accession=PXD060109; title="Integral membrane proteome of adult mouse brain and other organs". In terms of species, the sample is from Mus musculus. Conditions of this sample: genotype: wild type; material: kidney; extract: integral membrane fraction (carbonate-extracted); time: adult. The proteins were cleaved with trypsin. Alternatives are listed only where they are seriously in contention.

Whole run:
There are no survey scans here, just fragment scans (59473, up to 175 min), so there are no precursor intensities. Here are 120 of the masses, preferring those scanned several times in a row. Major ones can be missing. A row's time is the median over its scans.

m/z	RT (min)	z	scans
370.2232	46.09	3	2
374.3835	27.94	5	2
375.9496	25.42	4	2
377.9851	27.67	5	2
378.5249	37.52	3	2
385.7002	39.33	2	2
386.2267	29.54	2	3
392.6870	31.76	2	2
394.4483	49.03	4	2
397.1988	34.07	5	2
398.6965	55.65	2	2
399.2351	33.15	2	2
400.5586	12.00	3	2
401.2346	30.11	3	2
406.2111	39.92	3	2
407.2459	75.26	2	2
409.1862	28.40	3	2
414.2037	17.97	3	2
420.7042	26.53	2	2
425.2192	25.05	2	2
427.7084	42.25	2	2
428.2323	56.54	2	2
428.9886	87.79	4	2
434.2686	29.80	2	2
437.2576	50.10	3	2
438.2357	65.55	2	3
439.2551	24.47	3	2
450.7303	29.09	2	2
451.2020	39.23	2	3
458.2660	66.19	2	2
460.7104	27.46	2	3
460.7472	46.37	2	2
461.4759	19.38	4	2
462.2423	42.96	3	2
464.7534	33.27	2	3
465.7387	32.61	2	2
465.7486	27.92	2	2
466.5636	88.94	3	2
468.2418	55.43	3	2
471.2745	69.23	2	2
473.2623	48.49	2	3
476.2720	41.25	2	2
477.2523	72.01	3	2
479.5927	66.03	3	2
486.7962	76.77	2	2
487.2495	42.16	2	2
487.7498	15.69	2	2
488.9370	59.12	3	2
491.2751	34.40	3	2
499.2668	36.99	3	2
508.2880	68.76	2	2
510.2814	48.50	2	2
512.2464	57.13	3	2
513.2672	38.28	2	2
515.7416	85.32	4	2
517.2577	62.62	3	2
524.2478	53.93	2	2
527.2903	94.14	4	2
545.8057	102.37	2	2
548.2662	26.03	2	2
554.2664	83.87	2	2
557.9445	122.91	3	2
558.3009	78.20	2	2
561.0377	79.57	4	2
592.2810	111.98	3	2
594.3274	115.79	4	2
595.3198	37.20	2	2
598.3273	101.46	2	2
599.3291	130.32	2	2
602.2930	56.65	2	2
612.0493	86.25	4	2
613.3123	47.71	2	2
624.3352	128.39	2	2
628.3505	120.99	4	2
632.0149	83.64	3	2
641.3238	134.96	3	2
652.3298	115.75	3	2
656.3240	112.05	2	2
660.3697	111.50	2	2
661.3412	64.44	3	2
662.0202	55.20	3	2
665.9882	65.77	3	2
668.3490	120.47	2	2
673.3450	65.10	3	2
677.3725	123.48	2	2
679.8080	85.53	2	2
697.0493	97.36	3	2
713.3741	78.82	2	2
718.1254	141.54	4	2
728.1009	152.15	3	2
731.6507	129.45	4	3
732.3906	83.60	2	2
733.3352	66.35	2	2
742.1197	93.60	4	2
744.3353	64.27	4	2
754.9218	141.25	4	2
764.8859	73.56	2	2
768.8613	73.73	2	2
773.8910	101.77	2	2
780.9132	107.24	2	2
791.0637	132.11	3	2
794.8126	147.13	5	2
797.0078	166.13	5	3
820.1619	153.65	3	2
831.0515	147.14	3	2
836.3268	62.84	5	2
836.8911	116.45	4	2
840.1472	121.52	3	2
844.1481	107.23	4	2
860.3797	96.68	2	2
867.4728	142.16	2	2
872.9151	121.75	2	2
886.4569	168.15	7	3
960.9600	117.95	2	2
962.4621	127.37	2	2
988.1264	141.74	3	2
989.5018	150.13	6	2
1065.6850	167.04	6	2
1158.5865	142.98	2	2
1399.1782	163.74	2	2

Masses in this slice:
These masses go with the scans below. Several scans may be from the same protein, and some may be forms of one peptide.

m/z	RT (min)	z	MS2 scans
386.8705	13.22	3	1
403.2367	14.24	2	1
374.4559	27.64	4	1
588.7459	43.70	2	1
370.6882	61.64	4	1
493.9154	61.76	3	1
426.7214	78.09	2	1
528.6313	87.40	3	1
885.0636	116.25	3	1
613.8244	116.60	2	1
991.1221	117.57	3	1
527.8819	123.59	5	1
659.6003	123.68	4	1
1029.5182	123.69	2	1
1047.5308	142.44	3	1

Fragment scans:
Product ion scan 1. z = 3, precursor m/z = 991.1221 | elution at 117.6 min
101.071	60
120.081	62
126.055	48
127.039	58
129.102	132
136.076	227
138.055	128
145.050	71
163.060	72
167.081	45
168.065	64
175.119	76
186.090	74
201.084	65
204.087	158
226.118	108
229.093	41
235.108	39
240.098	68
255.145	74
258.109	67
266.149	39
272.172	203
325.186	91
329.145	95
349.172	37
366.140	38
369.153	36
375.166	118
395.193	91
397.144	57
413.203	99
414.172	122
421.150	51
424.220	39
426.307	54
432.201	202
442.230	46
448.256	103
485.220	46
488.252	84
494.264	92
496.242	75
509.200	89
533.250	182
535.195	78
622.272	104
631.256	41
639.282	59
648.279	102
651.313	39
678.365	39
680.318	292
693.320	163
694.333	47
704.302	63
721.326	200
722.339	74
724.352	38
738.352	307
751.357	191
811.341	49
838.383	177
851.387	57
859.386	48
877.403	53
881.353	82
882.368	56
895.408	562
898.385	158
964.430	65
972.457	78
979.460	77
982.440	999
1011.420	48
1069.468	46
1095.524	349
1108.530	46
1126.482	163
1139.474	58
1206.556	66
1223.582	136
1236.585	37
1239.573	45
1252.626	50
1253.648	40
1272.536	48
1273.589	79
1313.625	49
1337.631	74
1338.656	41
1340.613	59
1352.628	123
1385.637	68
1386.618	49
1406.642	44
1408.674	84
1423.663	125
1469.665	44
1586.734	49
Likeliest peptide: GQNNPQVC[Carbamidomethyl]PYNLYAEQLSGSAFTC[Carbamidomethyl]PR [confident, 99%]
Fragment matches:
m/z 101.071: immonium Q
m/z 120.081: immonium F
m/z 136.076: immonium Y
m/z 175.119: y1
m/z 186.090: b2
m/z 226.118: internal-PQ
m/z 229.093: internal-NN
m/z 235.108: internal-YA
m/z 240.098: internal-EQ-H2O
m/z 255.145: y2-NH3
m/z 258.109: internal-EQ
m/z 272.172: y2
m/z 325.186: internal-PQV
m/z 329.145: internal-AEQ
m/z 375.166: internal-PYN
m/z 397.144: b4-NH3
m/z 414.172: b4
m/z 421.150: internal-C[Carbamidomethyl]PY
m/z 432.201: y3
m/z 442.230: internal-AEQL
m/z 485.220: internal-PQVC[Carbamidomethyl]
m/z 488.252: internal-PYNL
m/z 533.250: y4
m/z 535.195: internal-C[Carbamidomethyl]PYN
m/z 639.282: b6
m/z 651.313: internal-PYNLY
m/z 680.318: y5
m/z 721.326: b7-NH3
m/z 738.352: b7
m/z 751.357: y6
m/z 838.383: y7
m/z 877.403: y8-H2O
m/z 881.353: b8-NH3
m/z 895.408: y8
m/z 898.385: b8
m/z 964.430: y9-H2O
m/z 982.440: y9
m/z 1095.524: y10
m/z 1206.556: y11-NH3
m/z 1223.582: y11
m/z 1272.536: b11
m/z 1352.628: y12
m/z 1385.637: b12
m/z 1406.642: y13-NH3
m/z 1423.663: y13
m/z 1586.734: y14

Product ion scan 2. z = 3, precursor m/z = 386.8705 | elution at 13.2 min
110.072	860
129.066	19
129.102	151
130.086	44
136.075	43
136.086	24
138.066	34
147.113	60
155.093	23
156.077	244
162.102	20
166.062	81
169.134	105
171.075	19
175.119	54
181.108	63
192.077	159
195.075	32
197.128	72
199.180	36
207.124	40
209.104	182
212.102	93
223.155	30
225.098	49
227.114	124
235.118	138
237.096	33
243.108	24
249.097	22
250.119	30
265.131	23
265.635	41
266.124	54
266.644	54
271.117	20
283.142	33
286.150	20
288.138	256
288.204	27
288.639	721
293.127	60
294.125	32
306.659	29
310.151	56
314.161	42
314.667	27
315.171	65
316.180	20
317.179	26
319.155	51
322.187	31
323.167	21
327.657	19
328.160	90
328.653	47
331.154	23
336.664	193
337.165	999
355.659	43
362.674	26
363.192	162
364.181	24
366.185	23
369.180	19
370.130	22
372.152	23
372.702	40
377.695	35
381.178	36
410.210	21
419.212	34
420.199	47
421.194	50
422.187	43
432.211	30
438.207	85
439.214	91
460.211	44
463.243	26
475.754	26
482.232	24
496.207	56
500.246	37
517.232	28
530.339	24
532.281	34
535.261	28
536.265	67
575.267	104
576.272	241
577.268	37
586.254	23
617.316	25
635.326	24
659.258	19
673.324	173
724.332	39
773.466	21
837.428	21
Likeliest peptide: AHILSHKESH [fairly confident, 95%]
Fragment matches:
m/z 110.072: immonium H
m/z 138.066: y1-H2O
m/z 156.077: y1
m/z 181.108: a2
m/z 209.104: b2
m/z 225.098: y2-H2O
m/z 243.108: y2
m/z 310.151: y5-H2O 2+
m/z 319.155: y5 2+
m/z 322.187: b3
m/z 362.674: y6 2+
m/z 363.192: y9 3+
m/z 372.152: y3
m/z 410.210: y7-H2O 2+
m/z 419.212: y7 2+
m/z 475.754: y8 2+
m/z 482.232: y4-H2O
m/z 500.246: y4
m/z 724.332: y6
m/z 837.428: y7

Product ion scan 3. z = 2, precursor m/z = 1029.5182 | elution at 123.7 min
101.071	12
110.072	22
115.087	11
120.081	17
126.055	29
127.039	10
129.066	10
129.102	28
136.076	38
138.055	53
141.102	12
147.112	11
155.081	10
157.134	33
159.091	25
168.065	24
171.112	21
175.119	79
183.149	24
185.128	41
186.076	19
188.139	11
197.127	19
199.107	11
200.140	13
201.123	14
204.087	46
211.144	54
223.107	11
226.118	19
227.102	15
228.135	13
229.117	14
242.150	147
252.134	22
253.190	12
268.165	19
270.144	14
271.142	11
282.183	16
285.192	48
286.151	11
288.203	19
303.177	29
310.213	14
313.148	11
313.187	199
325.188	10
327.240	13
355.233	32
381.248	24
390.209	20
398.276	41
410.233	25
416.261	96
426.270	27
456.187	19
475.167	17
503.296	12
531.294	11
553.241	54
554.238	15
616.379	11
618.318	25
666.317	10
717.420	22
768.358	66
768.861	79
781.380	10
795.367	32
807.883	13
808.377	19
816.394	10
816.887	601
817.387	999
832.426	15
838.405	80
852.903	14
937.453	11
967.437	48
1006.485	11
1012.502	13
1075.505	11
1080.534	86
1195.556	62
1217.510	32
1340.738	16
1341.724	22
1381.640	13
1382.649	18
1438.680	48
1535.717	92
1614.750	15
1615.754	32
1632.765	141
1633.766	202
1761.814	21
Likeliest peptide: LAIGAPPGWDLEGYSDIQR [confident, 98%]
Fragment matches:
m/z 101.071: immonium Q
m/z 136.076: immonium Y
m/z 157.134: a2
m/z 159.091: immonium W
m/z 175.119: y1
m/z 185.128: b2
m/z 226.118: internal-GAP
m/z 242.150: internal-AIG
m/z 252.134: internal-PPG
m/z 286.151: y2-NH3
m/z 303.177: y2
m/z 313.187: internal-AIGA
m/z 327.240: a4
m/z 355.233: b4
m/z 398.276: a5
m/z 416.261: y3
m/z 426.270: b5
m/z 456.187: internal-PGWD
m/z 531.294: y4
m/z 553.241: internal-PPGWD
m/z 618.318: y5
m/z 768.358: y13 2+
m/z 768.861: y13 2+ isotope
m/z 781.380: y6
m/z 807.883: y14-H2O 2+
m/z 808.377: y14-NH3 2+
m/z 816.887: y14 2+
m/z 817.387: y14 2+ isotope
m/z 838.405: y7
m/z 937.453: y17 2+
m/z 967.437: y8
m/z 1080.534: y9
m/z 1195.556: y10
m/z 1381.640: y11
m/z 1382.649: y11 isotope
m/z 1438.680: y12
m/z 1535.717: y13
m/z 1614.750: y14-H2O
m/z 1615.754: y14-NH3
m/z 1632.765: y14
m/z 1633.766: y14 isotope

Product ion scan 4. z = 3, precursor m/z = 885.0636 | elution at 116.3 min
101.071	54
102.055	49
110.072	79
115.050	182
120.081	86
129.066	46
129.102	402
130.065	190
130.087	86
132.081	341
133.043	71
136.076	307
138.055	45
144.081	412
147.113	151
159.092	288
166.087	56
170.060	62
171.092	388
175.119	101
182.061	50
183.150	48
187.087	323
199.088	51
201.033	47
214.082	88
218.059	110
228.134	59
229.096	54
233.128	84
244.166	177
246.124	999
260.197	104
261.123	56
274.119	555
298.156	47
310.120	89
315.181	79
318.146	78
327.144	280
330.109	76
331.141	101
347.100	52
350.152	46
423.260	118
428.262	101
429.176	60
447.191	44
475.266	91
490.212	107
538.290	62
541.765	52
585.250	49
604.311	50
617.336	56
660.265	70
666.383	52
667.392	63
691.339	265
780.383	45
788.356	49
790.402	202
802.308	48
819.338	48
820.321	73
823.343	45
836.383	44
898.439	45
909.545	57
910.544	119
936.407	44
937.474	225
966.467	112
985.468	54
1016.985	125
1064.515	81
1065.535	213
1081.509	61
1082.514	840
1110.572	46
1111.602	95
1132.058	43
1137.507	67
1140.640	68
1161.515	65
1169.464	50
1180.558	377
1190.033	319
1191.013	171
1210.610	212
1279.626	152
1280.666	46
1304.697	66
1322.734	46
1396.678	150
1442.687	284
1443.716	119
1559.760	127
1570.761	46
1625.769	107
Likeliest peptide: SWGC[Carbamidomethyl]ETSGEVYWKPSSSWDYIK at M+1 [confident, 99%]
Fragment matches:
m/z 102.055: immonium E
m/z 129.102: y1-H2O
m/z 130.087: y1-NH3
m/z 133.043: immonium C(cam)
m/z 136.076: immonium Y
m/z 147.113: y1
m/z 159.092: immonium W
m/z 246.124: a2
m/z 260.197: y2
m/z 274.119: b2
m/z 331.141: b3
m/z 347.100: internal-GC[Carbamidomethyl]E
m/z 423.260: y3
m/z 538.290: y4
m/z 541.765: y9 2+
m/z 660.265: internal-PSSSWD
m/z 780.383: y12 2+
m/z 898.439: y7
m/z 966.467: y16 2+
m/z 985.468: y8
m/z 1016.985: y17 2+
m/z 1064.515: y9-H2O
m/z 1081.509: y18 2+
m/z 1082.514: y9
m/z 1161.515: y19 2+
m/z 1190.033: y20 2+
m/z 1210.610: y10
m/z 1396.678: y11
m/z 1559.760: y12

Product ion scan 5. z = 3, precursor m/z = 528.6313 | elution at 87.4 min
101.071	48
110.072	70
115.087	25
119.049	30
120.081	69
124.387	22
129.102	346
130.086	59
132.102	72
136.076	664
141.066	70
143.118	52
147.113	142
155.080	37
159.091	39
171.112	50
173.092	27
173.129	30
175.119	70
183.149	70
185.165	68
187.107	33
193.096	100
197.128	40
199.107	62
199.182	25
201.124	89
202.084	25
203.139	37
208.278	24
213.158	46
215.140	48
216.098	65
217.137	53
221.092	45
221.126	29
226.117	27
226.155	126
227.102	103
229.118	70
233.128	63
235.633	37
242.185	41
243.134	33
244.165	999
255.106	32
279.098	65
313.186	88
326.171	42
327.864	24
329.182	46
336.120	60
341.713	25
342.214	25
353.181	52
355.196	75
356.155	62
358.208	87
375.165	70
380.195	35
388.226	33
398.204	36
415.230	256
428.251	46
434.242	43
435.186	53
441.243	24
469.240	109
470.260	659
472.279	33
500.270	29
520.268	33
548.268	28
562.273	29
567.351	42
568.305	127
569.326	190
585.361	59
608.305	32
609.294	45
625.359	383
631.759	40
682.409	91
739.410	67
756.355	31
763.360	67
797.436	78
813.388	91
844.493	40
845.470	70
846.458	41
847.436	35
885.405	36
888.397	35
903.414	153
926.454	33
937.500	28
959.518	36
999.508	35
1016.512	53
Likeliest peptide: LKIETPYNPLGPNK [fairly confident, 85%]; else LKIETPYNPLGNPK [doubtful, 10%]
The order of two neighbouring residues is in doubt.
Fragment matches under the best match:
m/z 129.102: y1-H2O
m/z 130.086: y1-NH3
m/z 136.076: immonium Y
m/z 147.113: y1
m/z 242.185: b2
m/z 313.186: y6 2+
m/z 341.713: b6 2+
m/z 358.208: y3
m/z 375.165: internal-PYN
m/z 398.204: y4-NH3
m/z 415.230: y4
m/z 472.279: internal-KIET
m/z 500.270: y9 2+
m/z 520.268: b9-NH3 2+
m/z 567.351: b5-H2O
m/z 585.361: b5
m/z 625.359: y6
m/z 682.409: b6
m/z 739.410: y7
m/z 845.470: b7
m/z 959.518: b8
m/z 999.508: y9

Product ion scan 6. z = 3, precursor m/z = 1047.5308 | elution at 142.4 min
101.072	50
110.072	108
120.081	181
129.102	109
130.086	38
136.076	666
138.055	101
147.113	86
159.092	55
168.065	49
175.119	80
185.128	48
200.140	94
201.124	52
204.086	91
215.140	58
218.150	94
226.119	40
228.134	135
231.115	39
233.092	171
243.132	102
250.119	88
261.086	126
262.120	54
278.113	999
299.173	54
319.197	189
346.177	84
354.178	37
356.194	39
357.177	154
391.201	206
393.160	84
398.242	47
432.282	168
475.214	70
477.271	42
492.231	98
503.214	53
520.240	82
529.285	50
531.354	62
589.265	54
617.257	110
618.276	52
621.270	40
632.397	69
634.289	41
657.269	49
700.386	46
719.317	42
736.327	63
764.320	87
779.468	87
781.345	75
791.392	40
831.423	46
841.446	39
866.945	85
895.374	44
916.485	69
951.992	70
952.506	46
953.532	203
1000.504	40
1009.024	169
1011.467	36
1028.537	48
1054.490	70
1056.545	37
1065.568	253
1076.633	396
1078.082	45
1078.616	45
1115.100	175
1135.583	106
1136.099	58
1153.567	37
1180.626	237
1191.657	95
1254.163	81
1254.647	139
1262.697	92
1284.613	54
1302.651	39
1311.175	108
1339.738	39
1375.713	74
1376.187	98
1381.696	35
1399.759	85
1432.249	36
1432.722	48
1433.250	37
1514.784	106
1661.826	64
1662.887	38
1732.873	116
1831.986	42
Likeliest peptide: YNLENFMVINAVAFDHADPSIFTVLTAK [confident, 99%]
Fragment matches:
m/z 110.072: immonium H
m/z 120.081: immonium F
m/z 129.102: y1-H2O
m/z 130.086: y1-NH3
m/z 136.076: immonium Y
m/z 147.113: y1
m/z 200.140: y2-H2O
m/z 201.124: y2-NH3
m/z 215.140: internal-LT
m/z 218.150: y2
m/z 228.134: internal-NL
m/z 231.115: internal-MV
m/z 243.132: internal-LE
m/z 250.119: a2
m/z 261.086: b2-NH3
m/z 262.120: internal-NF
m/z 278.113: b2
m/z 299.173: internal-INA
m/z 319.197: y3
m/z 356.194: internal-NAVA
m/z 357.177: internal-NLE
m/z 391.201: b3
m/z 393.160: internal-NFM
m/z 398.242: internal-VINA
m/z 432.282: y4
m/z 492.231: internal-NFMV
m/z 503.214: b4-NH3
m/z 520.240: b4
m/z 531.354: y5
m/z 617.257: b5-NH3
m/z 632.397: y6
m/z 634.289: b5
m/z 700.386: y13 2+
m/z 764.320: b6-NH3
m/z 779.468: y7
m/z 781.345: b6
m/z 831.423: y15 2+
m/z 866.945: y16 2+
m/z 895.374: b7-NH3
m/z 916.485: y17 2+
m/z 951.992: y18 2+
m/z 1000.504: y19-NH3 2+
m/z 1009.024: y19 2+
m/z 1011.467: b8
m/z 1056.545: y20-H2O 2+
m/z 1065.568: y20 2+
m/z 1076.633: y10
m/z 1115.100: y21 2+
m/z 1180.626: y22 2+
m/z 1191.657: y11
m/z 1254.163: y23 2+
m/z 1262.697: y12
m/z 1302.651: y24-NH3 2+
m/z 1311.175: y24 2+
m/z 1375.713: y25 2+
m/z 1399.759: y13
m/z 1432.249: y26 2+
m/z 1514.784: y14
m/z 1661.826: y15
m/z 1732.873: y16
m/z 1831.986: y17

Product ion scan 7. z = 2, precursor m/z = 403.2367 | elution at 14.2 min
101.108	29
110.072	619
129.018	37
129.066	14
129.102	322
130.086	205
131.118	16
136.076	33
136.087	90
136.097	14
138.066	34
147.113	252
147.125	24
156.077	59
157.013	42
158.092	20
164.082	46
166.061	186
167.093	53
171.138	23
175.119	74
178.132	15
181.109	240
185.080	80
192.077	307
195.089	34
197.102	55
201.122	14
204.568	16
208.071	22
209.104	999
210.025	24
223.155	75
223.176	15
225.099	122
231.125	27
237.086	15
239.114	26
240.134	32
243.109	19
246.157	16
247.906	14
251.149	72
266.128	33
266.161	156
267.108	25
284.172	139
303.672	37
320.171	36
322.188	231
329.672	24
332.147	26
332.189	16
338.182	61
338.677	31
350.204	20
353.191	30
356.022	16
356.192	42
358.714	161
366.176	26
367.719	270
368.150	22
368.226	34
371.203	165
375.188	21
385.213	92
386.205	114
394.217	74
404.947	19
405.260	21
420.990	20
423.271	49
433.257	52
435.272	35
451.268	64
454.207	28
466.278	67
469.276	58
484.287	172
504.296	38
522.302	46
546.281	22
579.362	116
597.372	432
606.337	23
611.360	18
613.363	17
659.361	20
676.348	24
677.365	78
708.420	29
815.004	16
Relative to scan 2, this peptide measures about 353.13 Da lighter. Shared peaks include that scan's b2 and b3. Moved by the same mass: that scan's y4 to 147.113 (y1 here), y6 to 371.203 (y3 here), y7 to 484.287 (y4 here).
Likeliest peptide: AHILSHK [confident, 99%]
Fragment matches:
m/z 101.108: immonium K
m/z 110.072: immonium H
m/z 129.102: y1-H2O
m/z 130.086: y1-NH3
m/z 147.113: y1
m/z 181.109: a2
m/z 197.102: internal-SH-CO
m/z 201.122: internal-LS
m/z 209.104: b2
m/z 223.155: internal-HI-CO
m/z 225.099: internal-SH
m/z 251.149: internal-HI
m/z 266.161: y2-H2O
m/z 284.172: y2
m/z 320.171: internal-LSH-H2O
m/z 322.188: b3
m/z 338.182: internal-LSH
m/z 353.191: y3-H2O
m/z 358.714: y6-H2O 2+
m/z 367.719: y6 2+
m/z 371.203: y3
m/z 435.272: b4
m/z 451.268: internal-HILS
m/z 466.278: y4-H2O
m/z 484.287: y4
m/z 504.296: b5-H2O
m/z 522.302: b5
m/z 579.362: y5-H2O
m/z 597.372: y5
m/z 659.361: b6

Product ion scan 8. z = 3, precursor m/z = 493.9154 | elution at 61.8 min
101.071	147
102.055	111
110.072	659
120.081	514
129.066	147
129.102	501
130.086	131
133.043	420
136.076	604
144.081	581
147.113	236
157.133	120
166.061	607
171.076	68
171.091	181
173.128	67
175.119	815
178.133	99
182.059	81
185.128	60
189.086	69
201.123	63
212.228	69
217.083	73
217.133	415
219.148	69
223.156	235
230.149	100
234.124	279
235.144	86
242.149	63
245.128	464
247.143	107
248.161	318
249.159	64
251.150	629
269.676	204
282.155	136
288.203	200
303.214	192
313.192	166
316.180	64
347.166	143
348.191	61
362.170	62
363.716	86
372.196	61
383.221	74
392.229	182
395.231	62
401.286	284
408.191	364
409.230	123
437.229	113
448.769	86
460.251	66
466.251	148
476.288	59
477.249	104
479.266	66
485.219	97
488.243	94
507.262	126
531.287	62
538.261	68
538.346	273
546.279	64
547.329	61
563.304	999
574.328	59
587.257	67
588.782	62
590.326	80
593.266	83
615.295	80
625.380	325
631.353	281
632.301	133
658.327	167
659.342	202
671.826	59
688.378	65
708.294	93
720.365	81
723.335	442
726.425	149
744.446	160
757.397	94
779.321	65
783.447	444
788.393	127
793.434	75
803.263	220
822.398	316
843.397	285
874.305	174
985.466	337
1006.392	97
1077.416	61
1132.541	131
Likeliest peptide: IHPFYVC[Carbamidomethyl]PGPHR [confident, 99%]
Fragment matches:
m/z 110.072: immonium H
m/z 120.081: immonium F
m/z 133.043: immonium C(cam)
m/z 136.076: immonium Y
m/z 175.119: y1
m/z 223.156: a2
m/z 251.150: b2
m/z 282.155: y5 2+
m/z 362.170: y6 2+
m/z 408.191: internal-PFY
m/z 409.230: y3
m/z 466.251: y4
m/z 488.243: parent-NH3 3+
m/z 507.262: internal-PFYV
m/z 546.279: y5-NH3
m/z 563.304: y5
m/z 615.295: y10 2+
m/z 658.327: b5
m/z 723.335: y6
m/z 757.397: b6
m/z 822.398: y7
m/z 985.466: y8
m/z 1132.541: y9

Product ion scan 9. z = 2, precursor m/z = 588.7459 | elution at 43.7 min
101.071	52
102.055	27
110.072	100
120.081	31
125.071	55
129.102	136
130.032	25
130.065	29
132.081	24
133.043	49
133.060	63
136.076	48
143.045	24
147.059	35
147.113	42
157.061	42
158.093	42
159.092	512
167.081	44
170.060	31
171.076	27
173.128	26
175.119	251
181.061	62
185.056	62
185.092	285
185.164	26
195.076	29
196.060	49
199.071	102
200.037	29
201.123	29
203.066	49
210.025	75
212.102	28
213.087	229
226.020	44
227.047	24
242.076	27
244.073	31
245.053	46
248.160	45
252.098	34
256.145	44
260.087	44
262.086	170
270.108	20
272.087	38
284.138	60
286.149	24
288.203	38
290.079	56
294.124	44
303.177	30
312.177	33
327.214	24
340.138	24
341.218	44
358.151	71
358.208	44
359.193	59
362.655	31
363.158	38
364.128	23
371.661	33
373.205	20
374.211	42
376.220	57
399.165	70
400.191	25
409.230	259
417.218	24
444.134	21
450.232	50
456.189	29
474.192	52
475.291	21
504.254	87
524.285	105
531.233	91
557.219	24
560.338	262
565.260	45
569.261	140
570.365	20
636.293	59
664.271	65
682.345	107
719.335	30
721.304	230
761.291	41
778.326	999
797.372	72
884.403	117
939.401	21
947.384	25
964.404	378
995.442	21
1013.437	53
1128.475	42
Likeliest peptide: DPWGGC[Carbamidomethyl]SNQR [confident, 99%]
Fragment matches:
m/z 101.071: immonium Q
m/z 133.043: immonium C(cam)
m/z 158.093: y1-NH3
m/z 159.092: immonium W
m/z 175.119: y1
m/z 185.092: a2
m/z 195.076: b2-H2O
m/z 213.087: b2
m/z 256.145: internal-PW-CO
m/z 284.138: internal-PW
m/z 286.149: y2-NH3
m/z 303.177: y2
m/z 399.165: b3
m/z 400.191: y3-NH3
m/z 417.218: y3
m/z 456.189: b4
m/z 474.192: y8-NH3 2+
m/z 504.254: y4
m/z 531.233: y9 2+
m/z 721.304: y6
m/z 778.326: y7
m/z 947.384: y8-NH3
m/z 964.404: y8

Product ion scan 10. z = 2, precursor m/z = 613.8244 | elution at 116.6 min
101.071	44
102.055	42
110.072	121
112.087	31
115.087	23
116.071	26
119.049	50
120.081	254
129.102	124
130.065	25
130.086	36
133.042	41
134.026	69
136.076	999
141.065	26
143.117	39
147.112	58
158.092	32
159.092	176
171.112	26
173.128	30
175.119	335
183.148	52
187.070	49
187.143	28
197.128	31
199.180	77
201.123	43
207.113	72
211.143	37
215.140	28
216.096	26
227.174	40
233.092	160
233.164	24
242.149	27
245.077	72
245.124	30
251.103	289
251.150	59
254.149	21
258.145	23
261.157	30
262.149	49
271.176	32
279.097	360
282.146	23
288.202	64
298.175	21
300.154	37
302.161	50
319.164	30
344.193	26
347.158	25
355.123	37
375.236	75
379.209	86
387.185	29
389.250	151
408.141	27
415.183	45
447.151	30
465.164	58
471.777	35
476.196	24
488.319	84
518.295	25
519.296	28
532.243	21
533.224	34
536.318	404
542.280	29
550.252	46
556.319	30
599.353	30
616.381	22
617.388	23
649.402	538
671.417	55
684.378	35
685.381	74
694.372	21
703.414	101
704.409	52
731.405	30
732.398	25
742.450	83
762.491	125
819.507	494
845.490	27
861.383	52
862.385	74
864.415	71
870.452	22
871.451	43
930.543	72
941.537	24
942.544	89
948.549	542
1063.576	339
Likeliest peptide: YDEGLLFTIR [confident, 99%]
Fragment matches:
m/z 102.055: immonium E
m/z 112.087: immonium R-NH3
m/z 120.081: immonium F
m/z 136.076: immonium Y
m/z 143.117: internal-GL-CO
m/z 158.092: y1-NH3
m/z 171.112: internal-GL
m/z 175.119: y1
m/z 187.070: internal-EG
m/z 187.143: internal-TI-CO
m/z 197.128: internal-TI-H2O
m/z 199.180: internal-LL-CO
m/z 215.140: internal-TI
m/z 227.174: internal-LL
m/z 233.164: internal-LF-CO
m/z 245.077: internal-DE
m/z 251.103: a2
m/z 261.157: internal-LF
m/z 271.176: y2-NH3
m/z 279.097: b2
m/z 282.146: internal-EGL-H2O
m/z 288.202: y2
m/z 300.154: internal-EGL
m/z 389.250: y3
m/z 408.141: b3
m/z 415.183: internal-DEGL
m/z 447.151: b4-H2O
m/z 465.164: b4
m/z 519.296: y4-NH3
m/z 536.318: y4
m/z 649.402: y5
m/z 762.491: y6
m/z 819.507: y7
m/z 930.543: y8-H2O
m/z 948.549: y8
m/z 1063.576: y9

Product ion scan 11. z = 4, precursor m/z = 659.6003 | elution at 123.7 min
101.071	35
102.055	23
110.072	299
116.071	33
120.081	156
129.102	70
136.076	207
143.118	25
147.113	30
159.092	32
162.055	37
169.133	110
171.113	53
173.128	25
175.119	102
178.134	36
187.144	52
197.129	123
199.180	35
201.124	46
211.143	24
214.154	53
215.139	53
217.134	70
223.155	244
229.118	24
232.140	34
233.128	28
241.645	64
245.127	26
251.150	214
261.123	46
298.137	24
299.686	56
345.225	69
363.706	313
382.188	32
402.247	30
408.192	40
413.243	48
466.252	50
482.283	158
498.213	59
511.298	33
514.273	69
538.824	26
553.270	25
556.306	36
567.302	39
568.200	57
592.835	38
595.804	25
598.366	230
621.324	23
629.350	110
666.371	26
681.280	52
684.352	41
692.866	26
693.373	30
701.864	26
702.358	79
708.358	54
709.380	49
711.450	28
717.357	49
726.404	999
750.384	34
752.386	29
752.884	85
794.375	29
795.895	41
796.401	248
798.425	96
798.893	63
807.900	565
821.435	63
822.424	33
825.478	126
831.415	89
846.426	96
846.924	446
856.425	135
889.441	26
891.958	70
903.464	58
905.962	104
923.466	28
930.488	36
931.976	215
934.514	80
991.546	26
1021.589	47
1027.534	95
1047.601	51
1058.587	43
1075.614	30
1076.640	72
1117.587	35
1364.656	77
Likeliest peptide: HISC[Carbamidomethyl]PLLILHAEDDPVVPFHLGR [confident, 99%]
Fragment matches:
m/z 102.055: immonium E
m/z 110.072: immonium H
m/z 120.081: immonium F
m/z 143.118: internal-LG-CO
m/z 169.133: internal-PV-CO
m/z 171.113: internal-LG
m/z 173.128: internal-IS-CO
m/z 175.119: y1
m/z 197.129: internal-PV
m/z 201.124: internal-IS
m/z 211.143: internal-PL
m/z 217.134: internal-PF-CO
m/z 223.155: a2
m/z 232.140: y2
m/z 241.645: y4 2+
m/z 245.127: internal-PF
m/z 251.150: b2
m/z 298.137: b5 2+
m/z 345.225: y3
m/z 363.706: y6 2+
m/z 382.188: internal-PFH
m/z 413.243: y7 2+
m/z 482.283: y4
m/z 498.213: b4
m/z 511.298: y9 2+
m/z 592.835: b10 2+
m/z 629.350: y5
m/z 692.866: b12 2+
m/z 693.373: b12 2+ isotope
m/z 709.380: y6-NH3
m/z 717.357: y13-H2O 2+
m/z 726.404: y6
m/z 750.384: b13 2+
m/z 798.893: b14-H2O 2+
m/z 807.900: b14 2+
m/z 821.435: b7
m/z 825.478: y7
m/z 856.425: b15 2+
m/z 905.962: b16 2+
m/z 934.514: b8
m/z 1021.589: y9
m/z 1047.601: b9

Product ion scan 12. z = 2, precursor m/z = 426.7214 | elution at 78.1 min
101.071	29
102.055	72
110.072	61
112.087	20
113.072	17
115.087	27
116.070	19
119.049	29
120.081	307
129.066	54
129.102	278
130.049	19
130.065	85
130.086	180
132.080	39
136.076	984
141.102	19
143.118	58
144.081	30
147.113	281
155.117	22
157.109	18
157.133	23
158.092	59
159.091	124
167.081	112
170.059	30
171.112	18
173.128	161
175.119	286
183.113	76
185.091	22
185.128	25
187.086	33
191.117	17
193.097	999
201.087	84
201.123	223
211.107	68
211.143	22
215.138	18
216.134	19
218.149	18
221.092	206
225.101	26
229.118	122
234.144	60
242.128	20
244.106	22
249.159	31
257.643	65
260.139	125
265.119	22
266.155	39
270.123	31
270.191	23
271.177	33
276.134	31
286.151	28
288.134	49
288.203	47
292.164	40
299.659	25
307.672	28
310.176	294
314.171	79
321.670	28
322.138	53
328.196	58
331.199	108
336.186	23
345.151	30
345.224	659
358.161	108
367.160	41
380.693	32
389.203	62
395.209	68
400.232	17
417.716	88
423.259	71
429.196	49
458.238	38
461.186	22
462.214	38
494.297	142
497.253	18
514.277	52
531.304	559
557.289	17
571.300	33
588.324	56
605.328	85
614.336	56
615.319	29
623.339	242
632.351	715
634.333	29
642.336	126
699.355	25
Likeliest peptide: GYTWGLR [confident, 99%]
Fragment matches:
m/z 112.087: immonium R-NH3
m/z 136.076: immonium Y
m/z 143.118: internal-GL-CO
m/z 157.109: y1-H2O
m/z 158.092: y1-NH3
m/z 159.091: immonium W
m/z 171.112: internal-GL
m/z 175.119: y1
m/z 193.097: a2
m/z 221.092: b2
m/z 244.106: internal-WG
m/z 257.643: y4-NH3 2+
m/z 260.139: internal-TW-CO
m/z 265.119: internal-YT
m/z 266.155: y4 2+
m/z 270.123: internal-TW-H2O
m/z 270.191: y2-H2O
m/z 271.177: y2-NH3
m/z 288.134: internal-TW
m/z 288.203: y2
m/z 307.672: y5-H2O 2+
m/z 322.138: b3
m/z 328.196: y3-NH3
m/z 345.224: y3
m/z 389.203: y6-H2O 2+
m/z 417.716: parent-H2O 2+
m/z 458.238: internal-TWGL
m/z 514.277: y4-NH3
m/z 531.304: y4
m/z 614.336: y5-H2O
m/z 615.319: y5-NH3
m/z 632.351: y5

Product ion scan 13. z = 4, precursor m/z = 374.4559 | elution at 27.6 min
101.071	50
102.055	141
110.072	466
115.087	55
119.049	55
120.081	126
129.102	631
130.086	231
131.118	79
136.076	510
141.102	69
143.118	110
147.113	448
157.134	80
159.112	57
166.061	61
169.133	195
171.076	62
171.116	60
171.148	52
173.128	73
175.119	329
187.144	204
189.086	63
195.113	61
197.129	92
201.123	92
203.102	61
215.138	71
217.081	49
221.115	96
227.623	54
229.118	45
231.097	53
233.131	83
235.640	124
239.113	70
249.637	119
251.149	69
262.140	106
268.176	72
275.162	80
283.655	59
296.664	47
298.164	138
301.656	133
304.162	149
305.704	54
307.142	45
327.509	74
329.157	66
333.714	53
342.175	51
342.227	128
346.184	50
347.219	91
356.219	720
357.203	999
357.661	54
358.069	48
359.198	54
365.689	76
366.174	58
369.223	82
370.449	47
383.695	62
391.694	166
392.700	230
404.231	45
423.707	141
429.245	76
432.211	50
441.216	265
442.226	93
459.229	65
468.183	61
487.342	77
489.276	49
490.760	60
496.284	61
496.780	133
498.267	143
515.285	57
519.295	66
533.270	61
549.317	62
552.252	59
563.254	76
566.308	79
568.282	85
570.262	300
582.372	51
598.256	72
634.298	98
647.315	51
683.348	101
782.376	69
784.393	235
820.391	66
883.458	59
Likeliest peptide: KRTEPVTLEHER [confident, 99%]
Fragment matches:
m/z 102.055: immonium E
m/z 110.072: immonium H
m/z 175.119: y1
m/z 221.115: y3 2+
m/z 249.637: b4-NH3 2+
m/z 262.140: y6 3+
m/z 268.176: b2-NH3
m/z 298.164: b5-NH3 2+
m/z 304.162: y2
m/z 327.509: y8 3+
m/z 342.175: y5 2+
m/z 369.223: b3-NH3
m/z 383.695: y6-H2O 2+
m/z 392.700: y6 2+
m/z 441.216: y3
m/z 490.760: y8 2+
m/z 498.267: b4-NH3
m/z 515.285: b4
m/z 519.295: b9-NH3 2+
m/z 552.252: y4-H2O
m/z 570.262: y4
m/z 683.348: y5
m/z 784.393: y6
m/z 883.458: y7

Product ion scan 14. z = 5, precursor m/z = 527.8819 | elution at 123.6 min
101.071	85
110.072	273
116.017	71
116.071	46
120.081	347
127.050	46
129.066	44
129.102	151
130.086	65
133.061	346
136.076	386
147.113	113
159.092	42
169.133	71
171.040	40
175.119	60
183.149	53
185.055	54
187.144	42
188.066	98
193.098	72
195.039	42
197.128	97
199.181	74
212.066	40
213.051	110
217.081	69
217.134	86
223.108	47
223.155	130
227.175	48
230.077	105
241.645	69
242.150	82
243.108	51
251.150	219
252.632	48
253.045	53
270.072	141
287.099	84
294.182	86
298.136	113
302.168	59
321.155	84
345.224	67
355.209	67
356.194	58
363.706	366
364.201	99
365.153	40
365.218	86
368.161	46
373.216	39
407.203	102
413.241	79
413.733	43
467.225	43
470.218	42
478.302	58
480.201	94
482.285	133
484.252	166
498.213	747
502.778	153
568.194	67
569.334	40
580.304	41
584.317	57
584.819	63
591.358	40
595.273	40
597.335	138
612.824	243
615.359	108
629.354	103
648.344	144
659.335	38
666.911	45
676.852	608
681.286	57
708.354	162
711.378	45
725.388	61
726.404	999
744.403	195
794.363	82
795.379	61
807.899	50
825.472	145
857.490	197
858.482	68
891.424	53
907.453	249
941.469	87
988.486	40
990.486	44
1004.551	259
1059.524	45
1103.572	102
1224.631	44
The same neutral mass as scan 11, at another charge and at about the same time. Recurring here: scan 11's y3, y4, y4 2+, y5, y6, y6 2+, y7 and y7 2+.
Likeliest peptide: HISC[Carbamidomethyl]PLLILHAEDDPVVPFHLGR [confident, 99%]
Fragment matches:
m/z 110.072: immonium H
m/z 120.081: immonium F
m/z 175.119: y1
m/z 223.155: a2
m/z 241.645: y4 2+
m/z 251.150: b2
m/z 298.136: b5 2+
m/z 345.224: y3
m/z 363.706: y6 2+
m/z 413.241: y7 2+
m/z 470.218: a4
m/z 480.201: b4-H2O
m/z 482.285: y4
m/z 498.213: b4
m/z 629.354: y5
m/z 708.354: b6
m/z 726.404: y6
m/z 807.899: b14 2+
m/z 825.472: y7

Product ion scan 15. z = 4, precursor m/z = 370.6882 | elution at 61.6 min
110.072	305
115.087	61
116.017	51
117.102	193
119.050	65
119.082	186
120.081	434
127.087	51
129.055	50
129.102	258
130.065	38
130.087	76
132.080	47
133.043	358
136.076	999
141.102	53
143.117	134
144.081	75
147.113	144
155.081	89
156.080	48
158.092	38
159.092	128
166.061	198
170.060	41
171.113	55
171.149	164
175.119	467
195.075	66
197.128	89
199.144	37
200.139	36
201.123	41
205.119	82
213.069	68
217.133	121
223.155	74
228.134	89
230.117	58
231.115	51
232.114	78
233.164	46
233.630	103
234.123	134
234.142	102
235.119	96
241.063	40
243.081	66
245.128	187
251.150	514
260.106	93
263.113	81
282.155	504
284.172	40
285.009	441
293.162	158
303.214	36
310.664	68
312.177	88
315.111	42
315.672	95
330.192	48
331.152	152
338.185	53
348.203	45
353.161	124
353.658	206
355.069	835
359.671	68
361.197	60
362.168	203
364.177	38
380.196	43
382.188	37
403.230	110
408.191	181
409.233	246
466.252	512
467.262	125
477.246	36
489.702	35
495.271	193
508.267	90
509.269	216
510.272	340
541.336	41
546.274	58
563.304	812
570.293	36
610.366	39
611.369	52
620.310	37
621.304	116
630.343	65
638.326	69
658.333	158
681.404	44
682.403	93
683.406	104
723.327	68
Same neutral mass as scan 8, at another charge and at about the same time. Recurring here: that scan's b2, b5, y1, y3, y4, y5, y5 2+ and y6 2+.
Likeliest peptide: IHPFYVC[Carbamidomethyl]PGPHR [confident, 99%]
Fragment matches:
m/z 110.072: immonium H
m/z 120.081: immonium F
m/z 127.087: internal-PG-CO
m/z 133.043: immonium C(cam)
m/z 136.076: immonium Y
m/z 155.081: internal-PG
m/z 158.092: y1-NH3
m/z 175.119: y1
m/z 205.119: y3 2+
m/z 217.133: internal-PF-CO
m/z 223.155: a2
m/z 233.630: y4 2+
m/z 235.119: internal-HP
m/z 245.128: internal-PF
m/z 251.150: b2
m/z 260.106: internal-VC[Carbamidomethyl]
m/z 282.155: y5 2+
m/z 312.177: y2
m/z 315.111: internal-C[Carbamidomethyl]PG
m/z 330.192: b3-H2O
m/z 348.203: b3
m/z 353.658: y6-NH3 2+
m/z 362.168: y6 2+
m/z 382.188: internal-HPF
m/z 408.191: internal-PFY
m/z 409.233: y3
m/z 466.252: y4
m/z 495.271: b4
m/z 546.274: y5-NH3
m/z 563.304: y5
m/z 630.343: a5
m/z 658.333: b5

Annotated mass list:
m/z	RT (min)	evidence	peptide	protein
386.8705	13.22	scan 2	AHILSHKESH	Farp1
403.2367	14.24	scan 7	AHILSHK	Farp1
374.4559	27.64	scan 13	KRTEPVTLEHER	Abhd12
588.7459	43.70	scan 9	DPWGGC[Carbamidomethyl]SNQR	Envelope protein (Q3U4K5)
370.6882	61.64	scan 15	IHPFYVC[Carbamidomethyl]PGPHR	a variant or close relative of Envelope protein (Q3U4K5)
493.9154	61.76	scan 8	IHPFYVC[Carbamidomethyl]PGPHR	a variant or close relative of Envelope protein (Q3U4K5)
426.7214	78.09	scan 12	GYTWGLR	Envelope protein (Q3U4K5)
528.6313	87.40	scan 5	LKIETPYNPLGPNK	a variant or close relative of Envelope protein (Q3U4K5)
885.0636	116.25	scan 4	SWGC[Carbamidomethyl]ETSGEVYWKPSSSWDYIK at M+1	a variant or close relative of Envelope protein (Q3U4K5)
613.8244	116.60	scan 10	YDEGLLFTIR	Envelope protein (Q3U4K5)
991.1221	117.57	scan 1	GQNNPQVC[Carbamidomethyl]PYNLYAEQLSGSAFTC[Carbamidomethyl]PR	Hgd
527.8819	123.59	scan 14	HISC[Carbamidomethyl]PLLILHAEDDPVVPFHLGR	Abhd12
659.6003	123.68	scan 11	HISC[Carbamidomethyl]PLLILHAEDDPVVPFHLGR	Abhd12
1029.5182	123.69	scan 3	LAIGAPPGWDLEGYSDIQR	Envelope protein (Q3U4K5)
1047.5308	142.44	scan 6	YNLENFMVINAVAFDHADPSIFTVLTAK	Hgd

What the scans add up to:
- Scans 1 and 6: 2 peptides of Homogentisate 1,2-dioxygenase (Hgd, O09173). These scans cover residues 28-53 and 277-304 of its 445 residues.
- Scans 2 and 7: 2 peptides of FERM, ARHGEF and pleckstrin domain-containing protein 1 (Farp1, F8VPU2). These scans cover residues 1037-1046 of its 1048 residues.
- Scans 3, 4, 5, 8, 9, 10, 12 and 15: 7 peptides of Envelope protein (F630007L15Rik, Q3U4K5) or of its close relatives.
- Scans 11, 13 and 14: 2 peptides of Lysophosphatidylserine lipase ABHD12 (Abhd12, Q99LR1). These scans cover residues 3-14 and 320-342 of its 398 residues.